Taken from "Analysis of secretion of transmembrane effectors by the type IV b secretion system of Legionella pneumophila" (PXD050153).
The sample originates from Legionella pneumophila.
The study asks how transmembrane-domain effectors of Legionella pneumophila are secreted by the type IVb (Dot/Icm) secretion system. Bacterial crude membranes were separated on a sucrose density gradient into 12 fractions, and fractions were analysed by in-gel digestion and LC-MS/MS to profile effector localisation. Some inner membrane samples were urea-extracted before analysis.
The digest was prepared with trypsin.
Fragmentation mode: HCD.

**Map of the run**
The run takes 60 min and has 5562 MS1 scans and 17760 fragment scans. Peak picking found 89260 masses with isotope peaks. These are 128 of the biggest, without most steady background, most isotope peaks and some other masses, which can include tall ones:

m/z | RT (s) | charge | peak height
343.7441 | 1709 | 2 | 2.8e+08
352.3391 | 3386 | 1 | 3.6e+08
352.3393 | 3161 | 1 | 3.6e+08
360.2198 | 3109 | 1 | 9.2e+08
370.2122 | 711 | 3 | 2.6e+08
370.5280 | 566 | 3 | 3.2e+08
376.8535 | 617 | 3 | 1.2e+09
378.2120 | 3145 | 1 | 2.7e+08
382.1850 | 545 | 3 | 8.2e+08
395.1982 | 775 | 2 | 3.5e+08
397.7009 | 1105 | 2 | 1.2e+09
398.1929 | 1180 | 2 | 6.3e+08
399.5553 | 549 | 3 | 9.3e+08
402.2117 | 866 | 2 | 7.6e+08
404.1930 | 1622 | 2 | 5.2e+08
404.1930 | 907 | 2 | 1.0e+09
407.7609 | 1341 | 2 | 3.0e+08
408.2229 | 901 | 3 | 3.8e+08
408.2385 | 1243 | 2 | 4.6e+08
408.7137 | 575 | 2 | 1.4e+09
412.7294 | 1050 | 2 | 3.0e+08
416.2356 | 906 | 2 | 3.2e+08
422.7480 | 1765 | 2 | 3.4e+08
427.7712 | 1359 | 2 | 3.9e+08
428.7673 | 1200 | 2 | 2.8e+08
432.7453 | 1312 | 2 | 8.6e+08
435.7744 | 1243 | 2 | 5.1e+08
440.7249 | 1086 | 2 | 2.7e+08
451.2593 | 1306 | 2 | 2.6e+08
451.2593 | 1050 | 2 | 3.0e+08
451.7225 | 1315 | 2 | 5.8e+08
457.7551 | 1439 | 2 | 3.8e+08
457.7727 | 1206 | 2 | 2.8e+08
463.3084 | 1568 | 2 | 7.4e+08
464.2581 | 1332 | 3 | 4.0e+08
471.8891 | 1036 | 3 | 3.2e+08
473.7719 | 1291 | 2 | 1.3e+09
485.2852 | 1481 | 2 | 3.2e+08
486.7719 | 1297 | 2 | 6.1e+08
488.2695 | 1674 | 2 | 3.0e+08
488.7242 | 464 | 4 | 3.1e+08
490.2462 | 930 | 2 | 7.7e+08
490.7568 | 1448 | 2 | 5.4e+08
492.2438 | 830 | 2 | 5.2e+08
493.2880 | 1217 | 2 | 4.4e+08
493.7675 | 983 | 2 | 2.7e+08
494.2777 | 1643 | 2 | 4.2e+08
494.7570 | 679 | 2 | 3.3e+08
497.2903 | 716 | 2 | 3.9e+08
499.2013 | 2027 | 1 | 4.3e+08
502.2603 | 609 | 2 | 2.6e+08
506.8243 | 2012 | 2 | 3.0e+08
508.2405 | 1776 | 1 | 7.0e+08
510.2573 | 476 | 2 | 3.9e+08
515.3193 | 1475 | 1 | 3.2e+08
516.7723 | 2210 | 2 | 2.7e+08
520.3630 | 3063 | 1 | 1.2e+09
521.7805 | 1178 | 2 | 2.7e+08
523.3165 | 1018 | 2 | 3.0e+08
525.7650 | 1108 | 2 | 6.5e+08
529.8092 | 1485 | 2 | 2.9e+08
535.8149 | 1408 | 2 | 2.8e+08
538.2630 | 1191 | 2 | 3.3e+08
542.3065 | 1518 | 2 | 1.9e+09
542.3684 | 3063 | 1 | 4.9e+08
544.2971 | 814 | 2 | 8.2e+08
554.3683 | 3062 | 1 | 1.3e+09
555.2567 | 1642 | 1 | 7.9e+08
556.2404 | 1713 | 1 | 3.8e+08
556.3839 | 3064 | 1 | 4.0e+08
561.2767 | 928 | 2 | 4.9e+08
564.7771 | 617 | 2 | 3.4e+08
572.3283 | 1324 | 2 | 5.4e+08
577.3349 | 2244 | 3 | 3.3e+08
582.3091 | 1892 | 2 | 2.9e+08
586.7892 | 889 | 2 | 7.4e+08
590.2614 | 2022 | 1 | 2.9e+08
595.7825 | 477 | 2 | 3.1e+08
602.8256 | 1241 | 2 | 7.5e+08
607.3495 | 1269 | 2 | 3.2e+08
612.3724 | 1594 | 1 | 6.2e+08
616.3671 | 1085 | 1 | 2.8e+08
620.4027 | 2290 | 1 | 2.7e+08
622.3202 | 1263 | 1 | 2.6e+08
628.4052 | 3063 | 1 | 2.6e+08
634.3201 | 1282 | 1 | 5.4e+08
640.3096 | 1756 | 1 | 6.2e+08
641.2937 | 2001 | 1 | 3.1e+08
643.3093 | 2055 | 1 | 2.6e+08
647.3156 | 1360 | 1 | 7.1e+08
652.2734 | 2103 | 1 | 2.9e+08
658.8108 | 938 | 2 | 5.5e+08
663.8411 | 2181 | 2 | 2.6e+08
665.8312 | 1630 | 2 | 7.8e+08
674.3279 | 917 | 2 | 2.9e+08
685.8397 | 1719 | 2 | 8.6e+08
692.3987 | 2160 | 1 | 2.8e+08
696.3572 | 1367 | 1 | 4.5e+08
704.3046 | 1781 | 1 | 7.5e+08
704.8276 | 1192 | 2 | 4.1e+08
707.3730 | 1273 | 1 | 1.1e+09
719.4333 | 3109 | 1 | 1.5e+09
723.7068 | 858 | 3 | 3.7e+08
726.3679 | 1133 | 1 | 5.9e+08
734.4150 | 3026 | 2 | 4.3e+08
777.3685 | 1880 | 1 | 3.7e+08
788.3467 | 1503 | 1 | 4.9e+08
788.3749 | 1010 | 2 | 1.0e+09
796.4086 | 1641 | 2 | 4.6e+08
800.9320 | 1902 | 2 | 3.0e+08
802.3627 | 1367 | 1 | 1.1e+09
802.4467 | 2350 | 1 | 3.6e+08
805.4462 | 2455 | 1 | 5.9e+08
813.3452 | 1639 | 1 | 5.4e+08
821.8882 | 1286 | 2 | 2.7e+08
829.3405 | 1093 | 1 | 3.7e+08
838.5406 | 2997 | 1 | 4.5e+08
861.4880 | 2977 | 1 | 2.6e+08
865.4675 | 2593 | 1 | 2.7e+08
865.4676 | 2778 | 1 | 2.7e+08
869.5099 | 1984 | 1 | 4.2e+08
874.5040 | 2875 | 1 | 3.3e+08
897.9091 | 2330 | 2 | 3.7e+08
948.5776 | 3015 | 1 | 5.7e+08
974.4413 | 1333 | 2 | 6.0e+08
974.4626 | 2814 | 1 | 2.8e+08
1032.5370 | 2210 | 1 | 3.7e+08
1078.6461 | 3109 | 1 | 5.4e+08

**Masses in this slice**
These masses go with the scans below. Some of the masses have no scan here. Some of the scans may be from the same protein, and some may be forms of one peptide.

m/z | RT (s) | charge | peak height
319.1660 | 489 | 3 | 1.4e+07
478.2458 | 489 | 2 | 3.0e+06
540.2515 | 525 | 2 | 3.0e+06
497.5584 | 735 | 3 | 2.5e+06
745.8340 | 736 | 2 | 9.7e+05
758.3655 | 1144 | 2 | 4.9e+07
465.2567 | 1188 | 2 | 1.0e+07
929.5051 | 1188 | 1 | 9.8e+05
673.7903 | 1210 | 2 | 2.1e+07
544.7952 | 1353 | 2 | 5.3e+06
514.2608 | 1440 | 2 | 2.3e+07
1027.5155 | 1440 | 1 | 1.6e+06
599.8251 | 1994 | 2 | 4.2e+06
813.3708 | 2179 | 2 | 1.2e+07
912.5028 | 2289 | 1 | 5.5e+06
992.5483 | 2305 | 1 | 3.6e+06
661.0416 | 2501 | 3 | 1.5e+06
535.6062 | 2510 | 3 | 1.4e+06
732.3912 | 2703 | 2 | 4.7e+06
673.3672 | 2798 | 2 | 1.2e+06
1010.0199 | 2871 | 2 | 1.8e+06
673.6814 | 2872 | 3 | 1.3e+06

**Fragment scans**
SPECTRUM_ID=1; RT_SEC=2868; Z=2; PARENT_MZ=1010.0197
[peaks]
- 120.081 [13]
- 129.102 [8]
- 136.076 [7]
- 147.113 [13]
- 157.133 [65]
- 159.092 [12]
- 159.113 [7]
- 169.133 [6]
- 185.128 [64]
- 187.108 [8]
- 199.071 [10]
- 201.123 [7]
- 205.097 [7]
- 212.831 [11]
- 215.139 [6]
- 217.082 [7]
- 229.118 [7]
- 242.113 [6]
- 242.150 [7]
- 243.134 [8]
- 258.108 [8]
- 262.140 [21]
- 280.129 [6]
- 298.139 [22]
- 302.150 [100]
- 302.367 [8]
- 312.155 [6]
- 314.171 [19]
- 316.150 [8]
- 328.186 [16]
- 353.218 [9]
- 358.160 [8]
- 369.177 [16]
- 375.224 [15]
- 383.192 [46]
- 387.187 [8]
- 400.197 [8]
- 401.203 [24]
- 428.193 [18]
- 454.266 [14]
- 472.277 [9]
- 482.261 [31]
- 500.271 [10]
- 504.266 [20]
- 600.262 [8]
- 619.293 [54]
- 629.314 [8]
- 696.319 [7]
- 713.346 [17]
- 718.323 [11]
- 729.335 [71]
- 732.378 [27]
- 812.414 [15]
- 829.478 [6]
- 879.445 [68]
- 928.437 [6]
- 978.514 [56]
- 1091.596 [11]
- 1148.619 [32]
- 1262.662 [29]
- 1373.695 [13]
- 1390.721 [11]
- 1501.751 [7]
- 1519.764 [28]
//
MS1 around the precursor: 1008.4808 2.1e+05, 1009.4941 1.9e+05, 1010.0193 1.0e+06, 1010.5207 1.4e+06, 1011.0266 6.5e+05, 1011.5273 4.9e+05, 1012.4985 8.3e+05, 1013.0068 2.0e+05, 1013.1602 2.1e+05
Peaks accounted for:
147.113  y1 +K
262.140  y2 +D
375.224  y3 +L
504.266  y4 +E
619.293  y5 +D
732.378  y6 +I
879.445  y7 +F
978.514  y8 +V
1091.596  y9 +I
1148.619  y10 +G
1262.662  y11 +N
1390.721  y12 +Q
1519.764  y13 +E
185.128  b2 +AI
314.171  b3 +E
401.203  b4 +S
500.271  b5 +V
629.314  b6 +E
928.437  b9 +QNG
129.102  y1-H2O
1373.695  y12-NH3
1501.751  y13-H2O
383.192  b4-H2O
482.261  b5-H2O
157.133  a2
472.277  a5
159.113  internal SV-CO
187.108  internal SV
199.071  internal ES-H2O
201.123  internal VE-CO
215.139  internal IE-CO
217.082  internal ES
229.118  internal VE
243.134  internal IE
258.108  internal EQ
298.139  internal ESV-H2O
316.150  internal ESV
358.160  internal IDE
120.081  imm F
ID: AIESVEQNGIVFIDELDK (very high, 99%)
Source protein: ATP-dependent protease ATPase subunit HslU (hslU, Q5ZXU0)

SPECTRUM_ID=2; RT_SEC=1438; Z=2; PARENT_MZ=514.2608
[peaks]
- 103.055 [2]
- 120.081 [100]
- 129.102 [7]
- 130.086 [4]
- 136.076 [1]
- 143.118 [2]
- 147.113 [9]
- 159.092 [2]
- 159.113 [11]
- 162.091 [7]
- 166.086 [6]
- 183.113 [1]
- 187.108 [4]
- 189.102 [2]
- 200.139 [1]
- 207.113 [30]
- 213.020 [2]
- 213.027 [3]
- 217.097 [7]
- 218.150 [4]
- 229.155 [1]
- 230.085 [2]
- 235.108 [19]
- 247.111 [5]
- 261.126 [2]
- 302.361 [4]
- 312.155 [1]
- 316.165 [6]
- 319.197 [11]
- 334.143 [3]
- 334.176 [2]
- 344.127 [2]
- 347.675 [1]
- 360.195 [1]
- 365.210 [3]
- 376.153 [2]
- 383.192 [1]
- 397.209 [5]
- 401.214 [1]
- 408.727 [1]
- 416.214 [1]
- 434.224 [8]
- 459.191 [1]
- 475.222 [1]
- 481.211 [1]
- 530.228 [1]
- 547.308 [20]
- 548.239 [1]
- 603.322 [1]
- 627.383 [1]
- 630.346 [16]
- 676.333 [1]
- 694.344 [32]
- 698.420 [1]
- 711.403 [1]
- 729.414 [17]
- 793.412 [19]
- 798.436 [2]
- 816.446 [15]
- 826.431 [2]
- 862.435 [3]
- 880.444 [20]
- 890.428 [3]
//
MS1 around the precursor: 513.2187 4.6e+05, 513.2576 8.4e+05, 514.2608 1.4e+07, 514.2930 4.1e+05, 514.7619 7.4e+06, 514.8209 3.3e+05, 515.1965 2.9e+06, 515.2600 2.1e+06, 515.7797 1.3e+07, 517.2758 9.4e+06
Peaks accounted for:
147.113  y1 +K
218.150  y2 +A
319.197  y3 +T
434.224  y4 +D
547.308  y5 +L
694.344  y6 +M(ox)
347.675  y6++
793.412  y7 +V
397.209  y7++
880.444  y8 +S
235.108  b2 +FS
334.176  b3 +V
481.211  b4 +M(ox)
129.102  y1-H2O
130.086  y1-NH3
200.139  y2-H2O
416.214  y4-H2O
630.346  y6-CH4SO
676.333  y6-H2O
729.414  y7-CH4SO
365.210  y7-CH4SO++
816.446  y8-CH4SO
862.435  y8-H2O
217.097  b2-H2O
316.165  b3-H2O
207.113  a2
159.113  internal SV-CO
187.108  internal SV
247.111  internal VM(ox)
261.126  internal M(ox)L
334.143  internal SVM(ox)
360.195  internal VM(ox)L
376.153  internal M(ox)LD
475.222  internal VM(ox)LD
120.081  imm F
ID: FSVM(ox)LDTAK (very high, 99%)
Source protein: Cell division protein ZipA (JBJ86_00580, A0AAN5PGL8)

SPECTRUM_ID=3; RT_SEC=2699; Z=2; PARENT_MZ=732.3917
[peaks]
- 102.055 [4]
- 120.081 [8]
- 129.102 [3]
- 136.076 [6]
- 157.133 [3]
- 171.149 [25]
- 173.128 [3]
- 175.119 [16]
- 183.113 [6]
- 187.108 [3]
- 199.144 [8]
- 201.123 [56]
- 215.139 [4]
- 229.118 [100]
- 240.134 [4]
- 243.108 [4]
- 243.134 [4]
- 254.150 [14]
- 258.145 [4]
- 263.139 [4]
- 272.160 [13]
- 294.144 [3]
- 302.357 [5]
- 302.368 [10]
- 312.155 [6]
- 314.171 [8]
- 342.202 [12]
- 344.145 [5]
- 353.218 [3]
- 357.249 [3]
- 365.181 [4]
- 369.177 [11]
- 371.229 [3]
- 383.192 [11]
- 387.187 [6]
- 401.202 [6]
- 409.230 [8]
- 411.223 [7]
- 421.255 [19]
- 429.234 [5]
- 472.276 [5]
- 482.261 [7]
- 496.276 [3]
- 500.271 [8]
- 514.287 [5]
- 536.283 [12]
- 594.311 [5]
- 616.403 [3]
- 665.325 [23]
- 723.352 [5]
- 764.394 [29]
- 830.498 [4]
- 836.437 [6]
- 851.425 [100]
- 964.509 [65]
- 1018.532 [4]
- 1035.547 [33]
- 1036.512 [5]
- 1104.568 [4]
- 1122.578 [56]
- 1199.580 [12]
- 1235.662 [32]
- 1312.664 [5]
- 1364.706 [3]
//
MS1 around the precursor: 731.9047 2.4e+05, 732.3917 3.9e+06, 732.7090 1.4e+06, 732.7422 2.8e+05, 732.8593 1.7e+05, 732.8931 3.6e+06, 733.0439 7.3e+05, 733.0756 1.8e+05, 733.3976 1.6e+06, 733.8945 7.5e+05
Peaks accounted for:
175.119  y1 +R
421.255  y3 +FV
536.283  y4 +D
665.325  y5 +E
764.394  y6 +V
851.425  y7 +S
964.509  y8 +L
1035.547  y9 +A
1122.578  y10 +S
1235.662  y11 +L
1364.706  y12 +E
229.118  b2 +VE
342.202  b3 +L
429.234  b4 +S
500.271  b5 +A
1104.568  y10-H2O
411.223  b4-H2O
482.261  b5-H2O
201.123  a2
472.276  a5
187.108  internal SV
215.139  internal EL-CO
243.134  internal EL
254.150  internal LSA-H2O
272.160  internal LSA
344.145  internal VED
371.229  internal ALSV
401.202  internal ELSA
102.055  imm E
120.081  imm F
ID: VELSALSVEDFVR (very high, 99%)
Source protein: ATP-dependent protease ATPase subunit HslU (hslU, Q5ZXU0)

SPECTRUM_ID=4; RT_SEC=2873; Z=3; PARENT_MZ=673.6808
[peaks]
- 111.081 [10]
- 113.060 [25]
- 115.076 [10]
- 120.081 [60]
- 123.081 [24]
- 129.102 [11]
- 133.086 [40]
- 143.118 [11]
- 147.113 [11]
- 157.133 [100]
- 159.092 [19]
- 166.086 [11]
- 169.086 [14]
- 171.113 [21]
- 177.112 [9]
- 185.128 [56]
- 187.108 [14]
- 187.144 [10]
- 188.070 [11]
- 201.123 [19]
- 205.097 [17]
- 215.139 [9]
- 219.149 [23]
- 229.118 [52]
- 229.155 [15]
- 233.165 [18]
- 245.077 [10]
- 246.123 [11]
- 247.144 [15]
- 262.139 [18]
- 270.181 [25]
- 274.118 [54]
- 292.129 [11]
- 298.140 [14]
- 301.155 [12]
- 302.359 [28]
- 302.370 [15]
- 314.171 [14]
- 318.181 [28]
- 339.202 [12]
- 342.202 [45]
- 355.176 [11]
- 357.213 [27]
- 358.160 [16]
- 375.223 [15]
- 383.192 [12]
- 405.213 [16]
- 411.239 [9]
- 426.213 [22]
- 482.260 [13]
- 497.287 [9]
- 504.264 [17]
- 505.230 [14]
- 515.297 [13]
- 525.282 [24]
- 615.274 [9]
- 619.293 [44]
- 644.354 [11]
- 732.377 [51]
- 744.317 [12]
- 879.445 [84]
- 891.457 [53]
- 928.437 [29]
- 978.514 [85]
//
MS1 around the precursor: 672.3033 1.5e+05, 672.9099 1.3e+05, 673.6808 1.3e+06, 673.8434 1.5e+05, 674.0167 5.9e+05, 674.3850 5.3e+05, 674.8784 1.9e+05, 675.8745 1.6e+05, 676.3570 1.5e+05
Same neutral mass as scan 1, in a different charge state and at about the same time. Shared peaks include scan 1's y1, y2, y3, y4, y5, y6, y7 and y8.
Peaks accounted for:
147.113  y1 +K
262.139  y2 +D
375.223  y3 +L
504.264  y4 +E
619.293  y5 +D
732.377  y6 +I
879.445  y7 +F
978.514  y8 +V
185.128  b2 +AI
314.171  b3 +E
928.437  b9
129.102  y1-H2O
357.213  y3-H2O
383.192  b4-H2O
482.260  b5-H2O
157.133  a2
143.118  internal GI-CO
171.113  internal GI
187.108  internal SV
201.123  internal VE-CO
219.149  internal VF-CO
229.118  internal VE
245.077  internal DE
247.144  internal VF
270.181  internal GIV
358.160  internal IDE
505.230  internal FIDE
120.081  imm F
ID: AIESVEQNGIVFIDELDK (very high, 99%)
Source protein: ATP-dependent protease ATPase subunit HslU (hslU, Q5ZXU0)

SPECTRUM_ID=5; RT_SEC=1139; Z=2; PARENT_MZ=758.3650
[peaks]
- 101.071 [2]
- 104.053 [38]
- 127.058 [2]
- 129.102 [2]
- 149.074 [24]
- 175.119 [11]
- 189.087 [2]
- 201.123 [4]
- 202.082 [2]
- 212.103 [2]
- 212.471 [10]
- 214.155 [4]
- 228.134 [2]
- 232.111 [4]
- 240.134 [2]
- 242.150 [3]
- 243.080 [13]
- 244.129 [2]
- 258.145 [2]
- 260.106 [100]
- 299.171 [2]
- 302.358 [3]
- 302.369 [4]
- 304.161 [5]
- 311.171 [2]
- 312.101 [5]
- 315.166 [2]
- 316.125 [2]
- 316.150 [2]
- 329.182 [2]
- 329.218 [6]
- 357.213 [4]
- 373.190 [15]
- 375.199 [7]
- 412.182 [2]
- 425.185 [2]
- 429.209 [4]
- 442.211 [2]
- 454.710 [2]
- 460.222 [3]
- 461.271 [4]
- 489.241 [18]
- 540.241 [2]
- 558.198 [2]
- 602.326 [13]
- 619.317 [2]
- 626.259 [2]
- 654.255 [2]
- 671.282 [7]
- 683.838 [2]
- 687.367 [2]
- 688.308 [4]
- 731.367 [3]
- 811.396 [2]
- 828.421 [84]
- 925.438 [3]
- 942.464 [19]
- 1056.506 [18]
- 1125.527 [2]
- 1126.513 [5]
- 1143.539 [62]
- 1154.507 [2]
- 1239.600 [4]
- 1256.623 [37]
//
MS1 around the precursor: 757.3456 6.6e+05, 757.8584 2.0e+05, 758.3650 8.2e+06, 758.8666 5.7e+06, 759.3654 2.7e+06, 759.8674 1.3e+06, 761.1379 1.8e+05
Peaks accounted for:
175.119  y1 +R
304.161  y2 +E
375.199  y3 +A
489.241  y4 +N
602.326  y5 +I
731.367  y6 +E
828.421  y7 +P
942.464  y8 +N
1056.506  y9 +N
1143.539  y10 +S
1256.623  y11 +I
260.106  b2 +MQ
373.190  b3 +I
460.222  b4 +S
688.308  b6 +NN
811.396  y7-NH3
925.438  y8-NH3
1125.527  y10-H2O
1126.513  y10-NH3
1239.600  y11-NH3
683.838  y12-H2O++
243.080  b2-NH3
442.211  b4-H2O
671.282  b6-NH3
232.111  a2
201.123  internal IS
202.082  internal SN
212.103  internal NP
214.155  internal QI-CO
228.134  internal IN
242.150  internal QI
299.171  internal INA
311.171  internal QIS-H2O
315.166  internal ISN
316.125  internal SNN
329.182  internal QIS
429.209  internal ISNN
101.071  imm Q
104.053  imm M
ID: MQISNNPEINAER (very high, 99%)
Source protein: Cell division protein ZipA (JBJ86_00580, A0AAN5PGL8)

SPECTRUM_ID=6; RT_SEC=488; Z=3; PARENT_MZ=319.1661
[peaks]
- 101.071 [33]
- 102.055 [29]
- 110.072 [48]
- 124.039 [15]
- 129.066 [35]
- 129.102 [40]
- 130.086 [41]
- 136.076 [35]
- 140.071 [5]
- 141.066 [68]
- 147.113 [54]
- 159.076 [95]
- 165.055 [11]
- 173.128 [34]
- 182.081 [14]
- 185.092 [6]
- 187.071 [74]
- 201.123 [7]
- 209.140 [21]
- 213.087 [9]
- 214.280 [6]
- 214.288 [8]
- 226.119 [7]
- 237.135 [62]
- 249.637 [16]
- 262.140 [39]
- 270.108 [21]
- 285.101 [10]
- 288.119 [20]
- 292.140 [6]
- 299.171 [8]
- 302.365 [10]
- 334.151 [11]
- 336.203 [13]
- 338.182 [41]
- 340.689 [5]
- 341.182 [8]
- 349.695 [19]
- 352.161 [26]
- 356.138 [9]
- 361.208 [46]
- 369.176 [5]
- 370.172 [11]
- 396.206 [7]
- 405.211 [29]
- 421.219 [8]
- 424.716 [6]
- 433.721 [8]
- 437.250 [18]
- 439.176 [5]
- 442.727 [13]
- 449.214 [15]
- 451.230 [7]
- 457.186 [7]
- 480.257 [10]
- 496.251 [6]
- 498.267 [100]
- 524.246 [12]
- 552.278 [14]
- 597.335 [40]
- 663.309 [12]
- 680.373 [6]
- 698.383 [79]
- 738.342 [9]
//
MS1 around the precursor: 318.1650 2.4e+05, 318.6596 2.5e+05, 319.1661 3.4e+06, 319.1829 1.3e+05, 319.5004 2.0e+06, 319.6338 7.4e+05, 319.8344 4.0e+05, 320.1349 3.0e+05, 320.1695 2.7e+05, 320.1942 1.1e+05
Peaks accounted for:
147.113  y1 +K
262.140  y2 +D
361.208  y3 +V
498.267  y4 +H
249.637  y4++
597.335  y5 +V
299.171  y5++
698.383  y6 +T
349.695  y6++
442.727  y8++ +GE
129.066  b2 +AG
129.102  y1-H2O
130.086  y1-NH3
480.257  y4-H2O
680.373  y6-H2O
340.689  y6-H2O++
341.182  y6-NH3++
405.211  y7-H2O++
433.721  y8-H2O++
101.071  a2
159.076  internal GE-CO
173.128  internal TV-CO
187.071  internal GE
201.123  internal TV
209.140  internal VH-CO
237.135  internal VH
270.108  internal GET-H2O
288.119  internal GET
336.203  internal VHV
338.182  internal TVH
352.161  internal HVD
437.250  internal TVHV
451.230  internal VHVD
102.055  imm E
110.072  imm H
ID: AGETVHVDK (very high, 99%)
Source protein: ATP-dependent protease ATPase subunit HslU (hslU, Q5ZXU0)

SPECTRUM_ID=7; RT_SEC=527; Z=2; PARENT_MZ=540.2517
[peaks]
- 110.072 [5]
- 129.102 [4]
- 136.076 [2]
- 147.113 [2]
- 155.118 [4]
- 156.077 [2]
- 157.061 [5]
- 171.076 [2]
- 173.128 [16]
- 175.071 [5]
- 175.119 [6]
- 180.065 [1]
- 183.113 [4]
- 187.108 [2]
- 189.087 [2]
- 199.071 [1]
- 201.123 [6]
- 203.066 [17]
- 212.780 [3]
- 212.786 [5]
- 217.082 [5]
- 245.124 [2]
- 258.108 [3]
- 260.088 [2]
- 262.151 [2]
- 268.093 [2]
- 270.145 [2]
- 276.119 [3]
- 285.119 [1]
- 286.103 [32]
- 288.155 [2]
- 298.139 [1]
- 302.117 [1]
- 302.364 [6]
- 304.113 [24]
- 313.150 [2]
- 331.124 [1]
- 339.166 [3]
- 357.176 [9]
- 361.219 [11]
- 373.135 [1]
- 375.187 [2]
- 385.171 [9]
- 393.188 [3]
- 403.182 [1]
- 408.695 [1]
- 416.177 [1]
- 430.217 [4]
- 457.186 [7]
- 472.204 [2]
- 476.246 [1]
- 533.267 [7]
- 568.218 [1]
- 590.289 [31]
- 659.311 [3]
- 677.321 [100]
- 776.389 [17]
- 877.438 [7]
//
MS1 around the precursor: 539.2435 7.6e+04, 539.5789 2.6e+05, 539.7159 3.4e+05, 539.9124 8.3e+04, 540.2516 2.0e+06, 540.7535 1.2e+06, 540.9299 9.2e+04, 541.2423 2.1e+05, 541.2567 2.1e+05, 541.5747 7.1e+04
Peaks accounted for:
175.119  y1 +R
262.151  y2 +S
361.219  y3 +V
476.246  y4 +D
533.267  y5 +G
590.289  y6 +G
677.321  y7 +S
339.166  y7++
776.389  y8 +V
877.438  y9 +T
203.066  b2 +SD
304.113  b3 +T
403.182  b4 +V
245.124  y2-NH3
659.311  y7-H2O
430.217  y9-H2O++
286.103  b3-H2O
385.171  b4-H2O
472.204  b5-H2O
175.071  a2
276.119  a3
375.187  a4
173.128  internal TV-CO
183.113  internal TV-H2O
187.108  internal VS
189.087  internal DT-CO
199.071  internal DT-H2O
201.123  internal TV
217.082  internal DT
270.145  internal TVS-H2O
288.155  internal TVS
ID: SDTVSGGDVSR (very high, 99%)
Source protein: ATP-dependent protease ATPase subunit HslU (hslU, Q5ZXU0)

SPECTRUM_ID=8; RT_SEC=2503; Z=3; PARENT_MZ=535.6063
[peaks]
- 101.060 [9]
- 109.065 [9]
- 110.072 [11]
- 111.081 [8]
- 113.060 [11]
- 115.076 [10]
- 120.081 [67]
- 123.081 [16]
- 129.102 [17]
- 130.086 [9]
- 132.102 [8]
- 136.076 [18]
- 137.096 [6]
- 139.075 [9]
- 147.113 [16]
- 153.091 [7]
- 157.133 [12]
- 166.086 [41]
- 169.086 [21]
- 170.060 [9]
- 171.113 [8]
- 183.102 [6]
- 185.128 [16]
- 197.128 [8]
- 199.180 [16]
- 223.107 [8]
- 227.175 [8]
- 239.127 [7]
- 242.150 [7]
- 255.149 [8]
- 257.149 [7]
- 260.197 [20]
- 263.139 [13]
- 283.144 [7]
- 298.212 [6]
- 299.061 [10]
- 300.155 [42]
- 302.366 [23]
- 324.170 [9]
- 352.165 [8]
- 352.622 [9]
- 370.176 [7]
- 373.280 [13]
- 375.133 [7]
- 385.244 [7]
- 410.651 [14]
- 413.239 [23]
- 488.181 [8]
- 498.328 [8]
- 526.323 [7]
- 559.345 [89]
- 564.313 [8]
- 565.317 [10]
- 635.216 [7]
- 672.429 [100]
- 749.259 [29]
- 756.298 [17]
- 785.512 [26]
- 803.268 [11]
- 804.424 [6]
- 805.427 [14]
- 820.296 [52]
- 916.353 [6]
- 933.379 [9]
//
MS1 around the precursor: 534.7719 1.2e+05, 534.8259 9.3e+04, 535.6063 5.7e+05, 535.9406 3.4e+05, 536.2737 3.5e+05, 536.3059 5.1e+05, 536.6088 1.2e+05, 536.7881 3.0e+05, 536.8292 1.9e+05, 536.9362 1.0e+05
Peaks accounted for: no assignments
ID: no peptide assigned

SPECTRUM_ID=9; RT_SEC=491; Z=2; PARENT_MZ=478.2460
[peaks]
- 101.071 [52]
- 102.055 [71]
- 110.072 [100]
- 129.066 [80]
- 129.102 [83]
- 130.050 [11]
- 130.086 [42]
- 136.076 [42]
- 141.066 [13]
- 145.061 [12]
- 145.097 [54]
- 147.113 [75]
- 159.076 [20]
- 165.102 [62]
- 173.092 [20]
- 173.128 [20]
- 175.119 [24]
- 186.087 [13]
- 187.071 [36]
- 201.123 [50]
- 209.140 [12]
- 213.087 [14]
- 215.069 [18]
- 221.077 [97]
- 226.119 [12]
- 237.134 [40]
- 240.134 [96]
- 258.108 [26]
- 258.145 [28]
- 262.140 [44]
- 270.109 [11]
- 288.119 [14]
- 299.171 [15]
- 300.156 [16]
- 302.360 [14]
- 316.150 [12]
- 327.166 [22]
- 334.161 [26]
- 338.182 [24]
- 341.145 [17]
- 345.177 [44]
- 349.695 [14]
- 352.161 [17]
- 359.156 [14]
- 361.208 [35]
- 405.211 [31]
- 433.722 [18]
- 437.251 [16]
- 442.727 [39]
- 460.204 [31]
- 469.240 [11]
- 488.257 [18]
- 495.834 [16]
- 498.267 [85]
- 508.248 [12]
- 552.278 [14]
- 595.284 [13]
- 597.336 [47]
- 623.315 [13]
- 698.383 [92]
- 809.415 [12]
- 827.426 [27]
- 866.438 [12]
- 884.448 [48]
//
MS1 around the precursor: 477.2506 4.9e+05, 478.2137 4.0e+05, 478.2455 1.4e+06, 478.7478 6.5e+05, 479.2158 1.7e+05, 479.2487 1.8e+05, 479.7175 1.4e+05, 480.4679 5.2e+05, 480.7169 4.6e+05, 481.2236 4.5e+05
The same neutral mass as scan 6, in a different charge state and at about the same time. The peaks in common include scan 6's y2, y3, y4, y5, y5++, y6, y6++ and y8++.
Peaks accounted for:
147.113  y1 +K
262.140  y2 +D
361.208  y3 +V
498.267  y4 +H
597.336  y5 +V
299.171  y5++
698.383  y6 +T
349.695  y6++
827.426  y7 +E
884.448  y8 +G
442.727  y8++
129.066  b2 +AG
258.108  b3 +E
359.156  b4 +T
595.284  b6 +VH
129.102  y1-H2O
130.086  y1-NH3
809.415  y7-H2O
405.211  y7-H2O++
866.438  y8-H2O
433.722  y8-H2O++
341.145  b4-H2O
101.071  a2
469.240  prec-H2O++
159.076  internal GE-CO
173.128  internal TV-CO
187.071  internal GE
201.123  internal TV
209.140  internal VH-CO
237.134  internal VH
270.109  internal GET-H2O
288.119  internal GET
338.182  internal TVH
352.161  internal HVD
437.251  internal TVHV
102.055  imm E
110.072  imm H
ID: AGETVHVDK (very high, 99%)
Source protein: ATP-dependent protease ATPase subunit HslU (hslU, Q5ZXU0)

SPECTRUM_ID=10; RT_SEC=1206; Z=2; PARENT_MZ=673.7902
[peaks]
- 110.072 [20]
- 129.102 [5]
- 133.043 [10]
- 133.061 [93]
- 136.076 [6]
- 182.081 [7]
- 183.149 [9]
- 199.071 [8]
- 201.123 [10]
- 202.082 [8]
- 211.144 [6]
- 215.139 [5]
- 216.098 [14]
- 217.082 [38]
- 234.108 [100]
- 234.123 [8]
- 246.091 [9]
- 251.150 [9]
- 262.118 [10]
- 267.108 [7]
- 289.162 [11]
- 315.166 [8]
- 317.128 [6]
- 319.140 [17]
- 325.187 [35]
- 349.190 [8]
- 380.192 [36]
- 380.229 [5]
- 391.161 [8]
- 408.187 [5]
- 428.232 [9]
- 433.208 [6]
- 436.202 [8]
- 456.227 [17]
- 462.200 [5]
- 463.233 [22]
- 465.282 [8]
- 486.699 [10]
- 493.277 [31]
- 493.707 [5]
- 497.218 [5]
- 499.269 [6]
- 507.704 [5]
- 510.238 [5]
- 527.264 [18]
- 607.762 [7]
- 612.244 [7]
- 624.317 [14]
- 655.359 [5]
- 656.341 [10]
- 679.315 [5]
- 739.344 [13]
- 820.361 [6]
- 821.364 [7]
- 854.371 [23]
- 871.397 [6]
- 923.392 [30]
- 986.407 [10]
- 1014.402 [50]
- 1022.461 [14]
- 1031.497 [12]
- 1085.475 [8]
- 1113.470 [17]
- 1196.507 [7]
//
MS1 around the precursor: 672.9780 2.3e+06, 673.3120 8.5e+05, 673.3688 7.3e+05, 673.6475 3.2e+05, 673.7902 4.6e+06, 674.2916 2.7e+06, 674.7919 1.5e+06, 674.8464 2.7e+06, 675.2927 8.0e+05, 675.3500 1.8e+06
Peaks accounted for:
133.061  y1 +N
234.108  y2 +T
380.192  b3 +IEH
493.277  b4 +L
624.317  b5 +M
739.344  b6 +D
854.371  b7 +D
1014.402  b8 +C(cam)
507.704  b8++
1113.470  b9 +V
607.762  b10++ +T
216.098  y2-H2O
217.082  y2-NH3
315.166  y3-H2O
1196.507  b10-H2O
215.139  a2
465.282  a4
986.407  a8
1085.475  a9
201.123  internal VT
251.150  internal HL
267.108  internal EH
497.218  internal HLMD
110.072  imm H
133.043  imm C(cam)
ID: IEHLMDDC(cam)VTN (very high, 99%)
Source protein: Cell division protein ZipA (JBJ86_00580, A0AAN5PGL8)

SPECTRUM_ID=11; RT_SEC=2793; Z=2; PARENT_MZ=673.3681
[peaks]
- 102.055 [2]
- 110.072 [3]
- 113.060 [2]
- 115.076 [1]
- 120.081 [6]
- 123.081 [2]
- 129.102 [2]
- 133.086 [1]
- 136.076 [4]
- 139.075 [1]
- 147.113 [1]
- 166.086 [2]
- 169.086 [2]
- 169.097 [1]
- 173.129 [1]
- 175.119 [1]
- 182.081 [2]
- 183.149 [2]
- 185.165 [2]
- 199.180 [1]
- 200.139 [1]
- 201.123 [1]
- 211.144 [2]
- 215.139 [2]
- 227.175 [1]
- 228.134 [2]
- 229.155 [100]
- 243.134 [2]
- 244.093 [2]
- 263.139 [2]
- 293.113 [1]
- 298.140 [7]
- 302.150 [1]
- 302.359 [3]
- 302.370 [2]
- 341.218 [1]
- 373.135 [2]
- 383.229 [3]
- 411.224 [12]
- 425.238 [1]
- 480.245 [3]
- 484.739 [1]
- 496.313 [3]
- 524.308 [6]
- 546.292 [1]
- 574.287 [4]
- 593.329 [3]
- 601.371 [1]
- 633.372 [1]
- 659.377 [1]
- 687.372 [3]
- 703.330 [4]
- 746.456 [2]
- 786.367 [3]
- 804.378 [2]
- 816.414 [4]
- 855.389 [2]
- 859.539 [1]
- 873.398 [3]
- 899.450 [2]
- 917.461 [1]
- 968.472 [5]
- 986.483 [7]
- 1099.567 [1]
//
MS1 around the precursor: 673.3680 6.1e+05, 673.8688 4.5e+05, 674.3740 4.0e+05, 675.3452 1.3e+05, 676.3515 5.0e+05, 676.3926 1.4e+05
Peaks accounted for:
229.155  y2 +PL
211.144  b2 +IP
411.224  b4 +AE
524.308  b5 +I
687.372  b6 +Y
816.414  b7 +E
917.461  b8 +T
899.450  b8-H2O
986.483  b9-H2O
1099.567  b10-H2O
183.149  a2
383.229  a4
496.313  a5
659.377  a6
169.097  internal PA
173.129  internal SI-CO
201.123  internal SI
215.139  internal EI-CO
243.134  internal EI
293.113  internal YE
298.140  internal PAE
574.287  internal PAEIY
703.330  internal PAEIYE
102.055  imm E
136.076  imm Y
ID: IPAEIYETSIPL (very high, 99%)
Source protein: Proton/sodium-glutamate symport protein (lpg0718, Q5ZXL3)

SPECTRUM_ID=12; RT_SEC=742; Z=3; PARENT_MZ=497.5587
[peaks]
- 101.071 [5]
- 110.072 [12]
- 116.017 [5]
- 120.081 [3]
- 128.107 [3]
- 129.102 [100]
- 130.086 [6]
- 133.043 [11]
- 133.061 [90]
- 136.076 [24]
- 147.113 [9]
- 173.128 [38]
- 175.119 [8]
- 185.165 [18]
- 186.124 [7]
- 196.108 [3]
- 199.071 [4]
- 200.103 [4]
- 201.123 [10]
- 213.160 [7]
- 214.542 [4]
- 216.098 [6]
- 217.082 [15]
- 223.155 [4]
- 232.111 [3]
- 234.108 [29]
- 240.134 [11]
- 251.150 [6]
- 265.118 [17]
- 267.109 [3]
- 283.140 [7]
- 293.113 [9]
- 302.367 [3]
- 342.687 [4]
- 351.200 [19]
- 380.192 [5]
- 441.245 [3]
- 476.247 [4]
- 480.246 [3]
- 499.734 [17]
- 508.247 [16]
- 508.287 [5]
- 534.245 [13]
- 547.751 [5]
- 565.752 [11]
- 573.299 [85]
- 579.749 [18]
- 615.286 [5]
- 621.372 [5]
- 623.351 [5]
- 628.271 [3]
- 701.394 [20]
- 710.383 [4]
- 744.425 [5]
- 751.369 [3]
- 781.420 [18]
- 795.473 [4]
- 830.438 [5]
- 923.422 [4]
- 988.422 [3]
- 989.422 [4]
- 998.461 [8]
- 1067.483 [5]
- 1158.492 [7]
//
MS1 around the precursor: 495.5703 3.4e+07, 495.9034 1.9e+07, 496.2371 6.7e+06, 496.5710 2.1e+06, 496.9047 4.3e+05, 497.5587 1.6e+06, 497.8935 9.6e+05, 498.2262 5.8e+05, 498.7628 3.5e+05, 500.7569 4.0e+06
Compared with scan 10, the neutral mass is about 144.09 Da heavier. Shared peaks include that scan's y1 and y2. Moved by the same mass, divided by the ion's charge: scan 10's b7 to 998.461 (b8 here), b8 to 1158.492 (b9 here), b8++ to 579.749 (b9++ here).
Peaks accounted for:
133.061  y1 +N
234.108  y2 +T
508.287  b4
621.372  b5 +L
998.461  b8 +M(ox)DD
499.734  b8++
1158.492  b9 +C(cam)
579.749  b9++
216.098  y2-H2O
217.082  y2-NH3
380.192  internal IEH
110.072  imm H
133.043  imm C(cam)
ID: KIEHLM(ox)DDC(cam)VTN (very high, 99%)
Source protein: Cell division protein ZipA (JBJ86_00580, A0AAN5PGL8)

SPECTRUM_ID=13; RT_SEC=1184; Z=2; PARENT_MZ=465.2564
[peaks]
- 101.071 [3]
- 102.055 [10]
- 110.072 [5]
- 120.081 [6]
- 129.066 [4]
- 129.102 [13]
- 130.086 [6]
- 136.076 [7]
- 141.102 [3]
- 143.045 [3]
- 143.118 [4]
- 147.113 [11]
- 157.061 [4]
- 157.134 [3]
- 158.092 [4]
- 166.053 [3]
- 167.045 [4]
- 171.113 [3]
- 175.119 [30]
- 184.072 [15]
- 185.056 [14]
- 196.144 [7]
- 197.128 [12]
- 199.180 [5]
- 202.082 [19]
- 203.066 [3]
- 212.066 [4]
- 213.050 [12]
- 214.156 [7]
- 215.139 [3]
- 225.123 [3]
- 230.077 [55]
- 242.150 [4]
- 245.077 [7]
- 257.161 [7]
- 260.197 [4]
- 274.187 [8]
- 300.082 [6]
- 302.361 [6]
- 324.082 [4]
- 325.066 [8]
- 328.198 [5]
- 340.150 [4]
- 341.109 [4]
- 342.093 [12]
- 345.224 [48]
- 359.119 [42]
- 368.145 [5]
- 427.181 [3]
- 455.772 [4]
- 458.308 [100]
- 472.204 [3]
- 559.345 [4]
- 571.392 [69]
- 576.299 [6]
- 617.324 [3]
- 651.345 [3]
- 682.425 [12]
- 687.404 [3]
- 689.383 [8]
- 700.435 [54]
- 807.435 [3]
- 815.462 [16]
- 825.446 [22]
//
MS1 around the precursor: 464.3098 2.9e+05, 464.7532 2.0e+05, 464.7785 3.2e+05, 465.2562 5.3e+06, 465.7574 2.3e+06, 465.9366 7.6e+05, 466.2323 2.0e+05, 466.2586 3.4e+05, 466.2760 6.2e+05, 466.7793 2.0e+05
Peaks accounted for:
175.119  y1 +R
274.187  y2 +V
345.224  y3 +A
458.308  y4 +I
571.392  y5 +I
700.435  y6 +E
815.462  y7 +D
230.077  b2 +ND
359.119  b3 +E
472.204  b4 +I
158.092  y1-NH3
257.161  y2-NH3
328.198  y3-NH3
682.425  y6-H2O
212.066  b2-H2O
213.050  b2-NH3
341.109  b3-H2O
342.093  b3-NH3
202.082  a2
143.118  internal AV-CO
171.113  internal AV
245.077  internal DE
102.055  imm E
ID: NDEIIAVR (very high, 99%)
Source protein: Cell division protein ZipA (JBJ86_00580, A0AAN5PGL8)

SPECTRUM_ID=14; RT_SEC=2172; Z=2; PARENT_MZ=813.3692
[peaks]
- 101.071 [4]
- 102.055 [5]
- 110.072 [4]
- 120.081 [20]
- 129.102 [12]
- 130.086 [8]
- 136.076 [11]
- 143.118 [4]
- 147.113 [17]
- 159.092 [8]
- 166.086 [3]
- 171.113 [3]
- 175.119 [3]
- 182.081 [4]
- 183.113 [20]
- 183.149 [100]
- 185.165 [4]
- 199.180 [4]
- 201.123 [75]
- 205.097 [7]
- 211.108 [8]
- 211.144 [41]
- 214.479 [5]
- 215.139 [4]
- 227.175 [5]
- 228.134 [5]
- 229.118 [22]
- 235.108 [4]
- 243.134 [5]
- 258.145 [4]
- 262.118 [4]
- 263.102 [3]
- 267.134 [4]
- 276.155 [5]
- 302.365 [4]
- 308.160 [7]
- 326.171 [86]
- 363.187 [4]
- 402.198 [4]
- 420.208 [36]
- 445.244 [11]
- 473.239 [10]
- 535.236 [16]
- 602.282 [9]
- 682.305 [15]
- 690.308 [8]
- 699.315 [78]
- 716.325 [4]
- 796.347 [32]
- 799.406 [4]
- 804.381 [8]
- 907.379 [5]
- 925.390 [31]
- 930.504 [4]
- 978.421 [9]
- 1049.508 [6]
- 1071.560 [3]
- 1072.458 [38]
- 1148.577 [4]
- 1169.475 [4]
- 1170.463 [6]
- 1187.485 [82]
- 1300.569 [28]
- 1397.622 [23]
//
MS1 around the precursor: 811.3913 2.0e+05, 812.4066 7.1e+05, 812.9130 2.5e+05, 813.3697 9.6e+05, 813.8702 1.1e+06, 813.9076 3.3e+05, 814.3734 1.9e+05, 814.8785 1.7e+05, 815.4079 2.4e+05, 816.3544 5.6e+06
Peaks accounted for:
147.113  y1 +K
276.155  y2 +E
363.187  y3 +S
420.208  y4 +G
535.236  y5 +D
682.305  y6 +F
796.347  y7 +N
925.390  y8 +E
1072.458  y9 +F
1187.485  y10 +D
1300.569  y11 +L
1397.622  y12 +P
699.315  y12++
229.118  b2 +EV
326.171  b3 +P
129.102  y1-H2O
130.086  y1-NH3
258.145  y2-H2O
402.198  y4-H2O
907.379  y8-H2O
1169.475  y10-H2O
1170.463  y10-NH3
690.308  y12-H2O++
211.108  b2-H2O
308.160  b3-H2O
102.055  a1
201.123  a2
183.149  internal PL-CO
211.144  internal PL
235.108  internal DF-CO
262.118  internal NF
263.102  internal DF
473.239  internal PLDF
602.282  internal PLDFE
716.325  internal PLDFEN
120.081  imm F
ID: EVPLDFENFDGSEK (very high, 99%)
Source protein: Cell division protein ZipA (JBJ86_00580, A0AAN5PGL8)

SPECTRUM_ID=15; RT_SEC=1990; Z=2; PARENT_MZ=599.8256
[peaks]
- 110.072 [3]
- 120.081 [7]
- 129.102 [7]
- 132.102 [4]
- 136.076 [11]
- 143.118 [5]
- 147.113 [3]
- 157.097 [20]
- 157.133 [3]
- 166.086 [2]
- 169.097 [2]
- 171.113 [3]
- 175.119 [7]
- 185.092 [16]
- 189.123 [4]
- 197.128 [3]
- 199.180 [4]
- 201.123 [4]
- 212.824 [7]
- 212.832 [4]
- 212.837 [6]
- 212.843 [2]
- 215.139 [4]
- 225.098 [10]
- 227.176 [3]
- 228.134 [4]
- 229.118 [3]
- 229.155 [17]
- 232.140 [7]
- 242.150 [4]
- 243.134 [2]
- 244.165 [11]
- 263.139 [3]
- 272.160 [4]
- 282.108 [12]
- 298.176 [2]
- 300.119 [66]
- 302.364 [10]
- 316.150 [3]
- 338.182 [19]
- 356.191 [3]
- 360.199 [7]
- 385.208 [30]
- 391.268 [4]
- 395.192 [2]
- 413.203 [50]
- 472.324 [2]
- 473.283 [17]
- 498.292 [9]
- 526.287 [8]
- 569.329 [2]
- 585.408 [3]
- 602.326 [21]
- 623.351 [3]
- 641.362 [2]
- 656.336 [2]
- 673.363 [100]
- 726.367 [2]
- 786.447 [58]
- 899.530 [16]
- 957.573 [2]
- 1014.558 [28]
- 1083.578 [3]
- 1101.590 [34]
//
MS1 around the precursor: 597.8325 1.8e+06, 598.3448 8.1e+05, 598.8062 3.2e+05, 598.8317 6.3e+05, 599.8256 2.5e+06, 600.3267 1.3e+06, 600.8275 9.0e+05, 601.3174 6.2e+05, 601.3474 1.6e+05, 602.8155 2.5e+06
Peaks accounted for:
175.119  y1 +R
232.140  y2 +G
360.199  y3 +Q
473.283  y4 +L
602.326  y5 +E
673.363  y6 +A
786.447  y7 +I
899.530  y8 +L
1014.558  y9 +D
1101.590  y10 +S
185.092  b2 +PS
300.119  b3 +D
413.203  b4 +L
526.287  b5 +I
726.367  b7 +AE
656.336  y6-NH3
1083.578  y10-H2O
282.108  b3-H2O
395.192  b4-H2O
157.097  a2
385.208  a4
498.292  a5
199.180  internal LI-CO
201.123  internal DL-CO
215.139  internal EL-CO
227.176  internal LI
229.118  internal DL
242.150  internal LQ
243.134  internal EL
316.150  internal SDL
ID: PSDLIAELQGR (very high, 99%)
Source protein: ATP-dependent protease ATPase subunit HslU (hslU, Q5ZXU0)

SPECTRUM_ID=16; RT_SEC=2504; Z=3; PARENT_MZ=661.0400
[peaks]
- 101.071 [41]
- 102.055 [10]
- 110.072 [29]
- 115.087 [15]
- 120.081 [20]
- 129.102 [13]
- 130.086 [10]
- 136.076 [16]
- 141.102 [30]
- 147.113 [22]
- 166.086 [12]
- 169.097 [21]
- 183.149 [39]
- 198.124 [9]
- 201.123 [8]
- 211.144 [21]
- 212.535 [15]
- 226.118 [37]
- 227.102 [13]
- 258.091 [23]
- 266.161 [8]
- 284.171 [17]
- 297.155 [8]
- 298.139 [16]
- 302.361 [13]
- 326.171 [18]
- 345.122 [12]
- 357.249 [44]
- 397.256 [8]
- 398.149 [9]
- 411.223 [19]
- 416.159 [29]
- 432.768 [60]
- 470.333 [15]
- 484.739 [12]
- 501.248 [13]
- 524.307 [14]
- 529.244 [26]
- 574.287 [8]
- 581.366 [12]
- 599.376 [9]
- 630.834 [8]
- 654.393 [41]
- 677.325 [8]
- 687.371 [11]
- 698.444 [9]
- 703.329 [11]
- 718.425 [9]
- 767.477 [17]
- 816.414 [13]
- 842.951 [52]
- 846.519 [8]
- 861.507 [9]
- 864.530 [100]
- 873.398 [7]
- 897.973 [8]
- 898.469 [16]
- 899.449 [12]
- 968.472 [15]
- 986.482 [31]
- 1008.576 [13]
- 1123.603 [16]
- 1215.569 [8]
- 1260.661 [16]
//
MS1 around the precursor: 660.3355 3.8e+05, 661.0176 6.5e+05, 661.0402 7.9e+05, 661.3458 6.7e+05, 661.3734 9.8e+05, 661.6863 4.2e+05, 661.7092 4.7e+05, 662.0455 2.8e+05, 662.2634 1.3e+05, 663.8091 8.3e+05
Relative to scan 11, this peptide measures about 635.38 Da heavier. Recurring here: scan 11's b2, b4, b5, b6 and b7. Moved by the same mass: scan 11's y2 to 864.530 (y8 here).
Peaks accounted for:
147.113  y1 +K
284.171  y2 +H
397.256  y3 +I
654.393  y6 +GSI
767.477  y7 +L
864.530  y8 +P
432.768  y8++
211.144  b2 +IP
411.223  b4 +AE
524.307  b5 +I
687.371  b6 +Y
816.414  b7 +E
129.102  y1-H2O
130.086  y1-NH3
266.161  y2-H2O
846.519  y8-H2O
899.449  b8-H2O
986.482  b9-H2O
183.149  a2
141.102  internal PA-CO
169.097  internal PA
201.123  internal SI
298.139  internal PAE
574.287  internal PAEIY
581.366  internal PLGSII
703.329  internal PAEIYE
102.055  imm E
110.072  imm H
136.076  imm Y
ID: IPAEIYETSIPLGSIIHK (very high, 99%)
Source protein: Proton/sodium-glutamate symport protein (lpg0718, Q5ZXL3)

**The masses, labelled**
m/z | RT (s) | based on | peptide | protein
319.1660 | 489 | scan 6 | AGETVHVDK | hslU
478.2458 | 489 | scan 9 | AGETVHVDK | hslU
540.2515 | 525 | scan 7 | SDTVSGGDVSR | hslU
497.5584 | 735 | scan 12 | KIEHLM(ox)DDC(cam)VTN | Cell division protein ZipA (A0AAN5PGL8)
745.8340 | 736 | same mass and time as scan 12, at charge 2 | KIEHLM(ox)DDC(cam)VTN | Cell division protein ZipA (A0AAN5PGL8)
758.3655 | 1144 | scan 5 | MQISNNPEINAER | Cell division protein ZipA (A0AAN5PGL8)
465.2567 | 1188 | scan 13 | NDEIIAVR | Cell division protein ZipA (A0AAN5PGL8)
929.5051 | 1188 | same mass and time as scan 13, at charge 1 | NDEIIAVR | Cell division protein ZipA (A0AAN5PGL8)
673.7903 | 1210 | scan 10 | IEHLMDDC(cam)VTN | Cell division protein ZipA (A0AAN5PGL8)
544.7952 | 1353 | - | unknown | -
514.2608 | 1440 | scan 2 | FSVM(ox)LDTAK | Cell division protein ZipA (A0AAN5PGL8)
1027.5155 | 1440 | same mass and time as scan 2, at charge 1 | FSVM(ox)LDTAK | Cell division protein ZipA (A0AAN5PGL8)
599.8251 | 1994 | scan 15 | PSDLIAELQGR | hslU
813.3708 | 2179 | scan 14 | EVPLDFENFDGSEK | Cell division protein ZipA (A0AAN5PGL8)
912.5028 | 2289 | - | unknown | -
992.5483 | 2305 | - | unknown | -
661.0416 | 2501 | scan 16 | IPAEIYETSIPLGSIIHK | Proton/sodium-glutamate symport protein (Q5ZXL3)
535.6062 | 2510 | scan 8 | unknown | -
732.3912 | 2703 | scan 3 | VELSALSVEDFVR | hslU
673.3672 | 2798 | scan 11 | IPAEIYETSIPL | Proton/sodium-glutamate symport protein (Q5ZXL3)
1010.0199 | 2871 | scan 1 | AIESVEQNGIVFIDELDK | hslU
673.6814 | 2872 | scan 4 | AIESVEQNGIVFIDELDK | hslU

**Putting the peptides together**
- Scans 1, 3, 4, 6, 7, 9 and 15: 5 peptides of ATP-dependent protease ATPase subunit HslU (hslU, Q5ZXU0). These scans cover residues 240-257, 262-272, 313-323, 328-340 and 412-420 of its 441 residues.
- Scans 2, 5, 10, 12, 13 and 14: 6 peptides of Cell division protein ZipA (JBJ86_00580, A0AAN5PGL8). These scans cover residues 55-62, 67-80, 196-217 and 248-259 of its 259 residues.
- Scans 11 and 16: 2 peptides of Proton/sodium-glutamate symport protein (lpg0718, Q5ZXL3). These scans cover residues 283-300 of its 415 residues.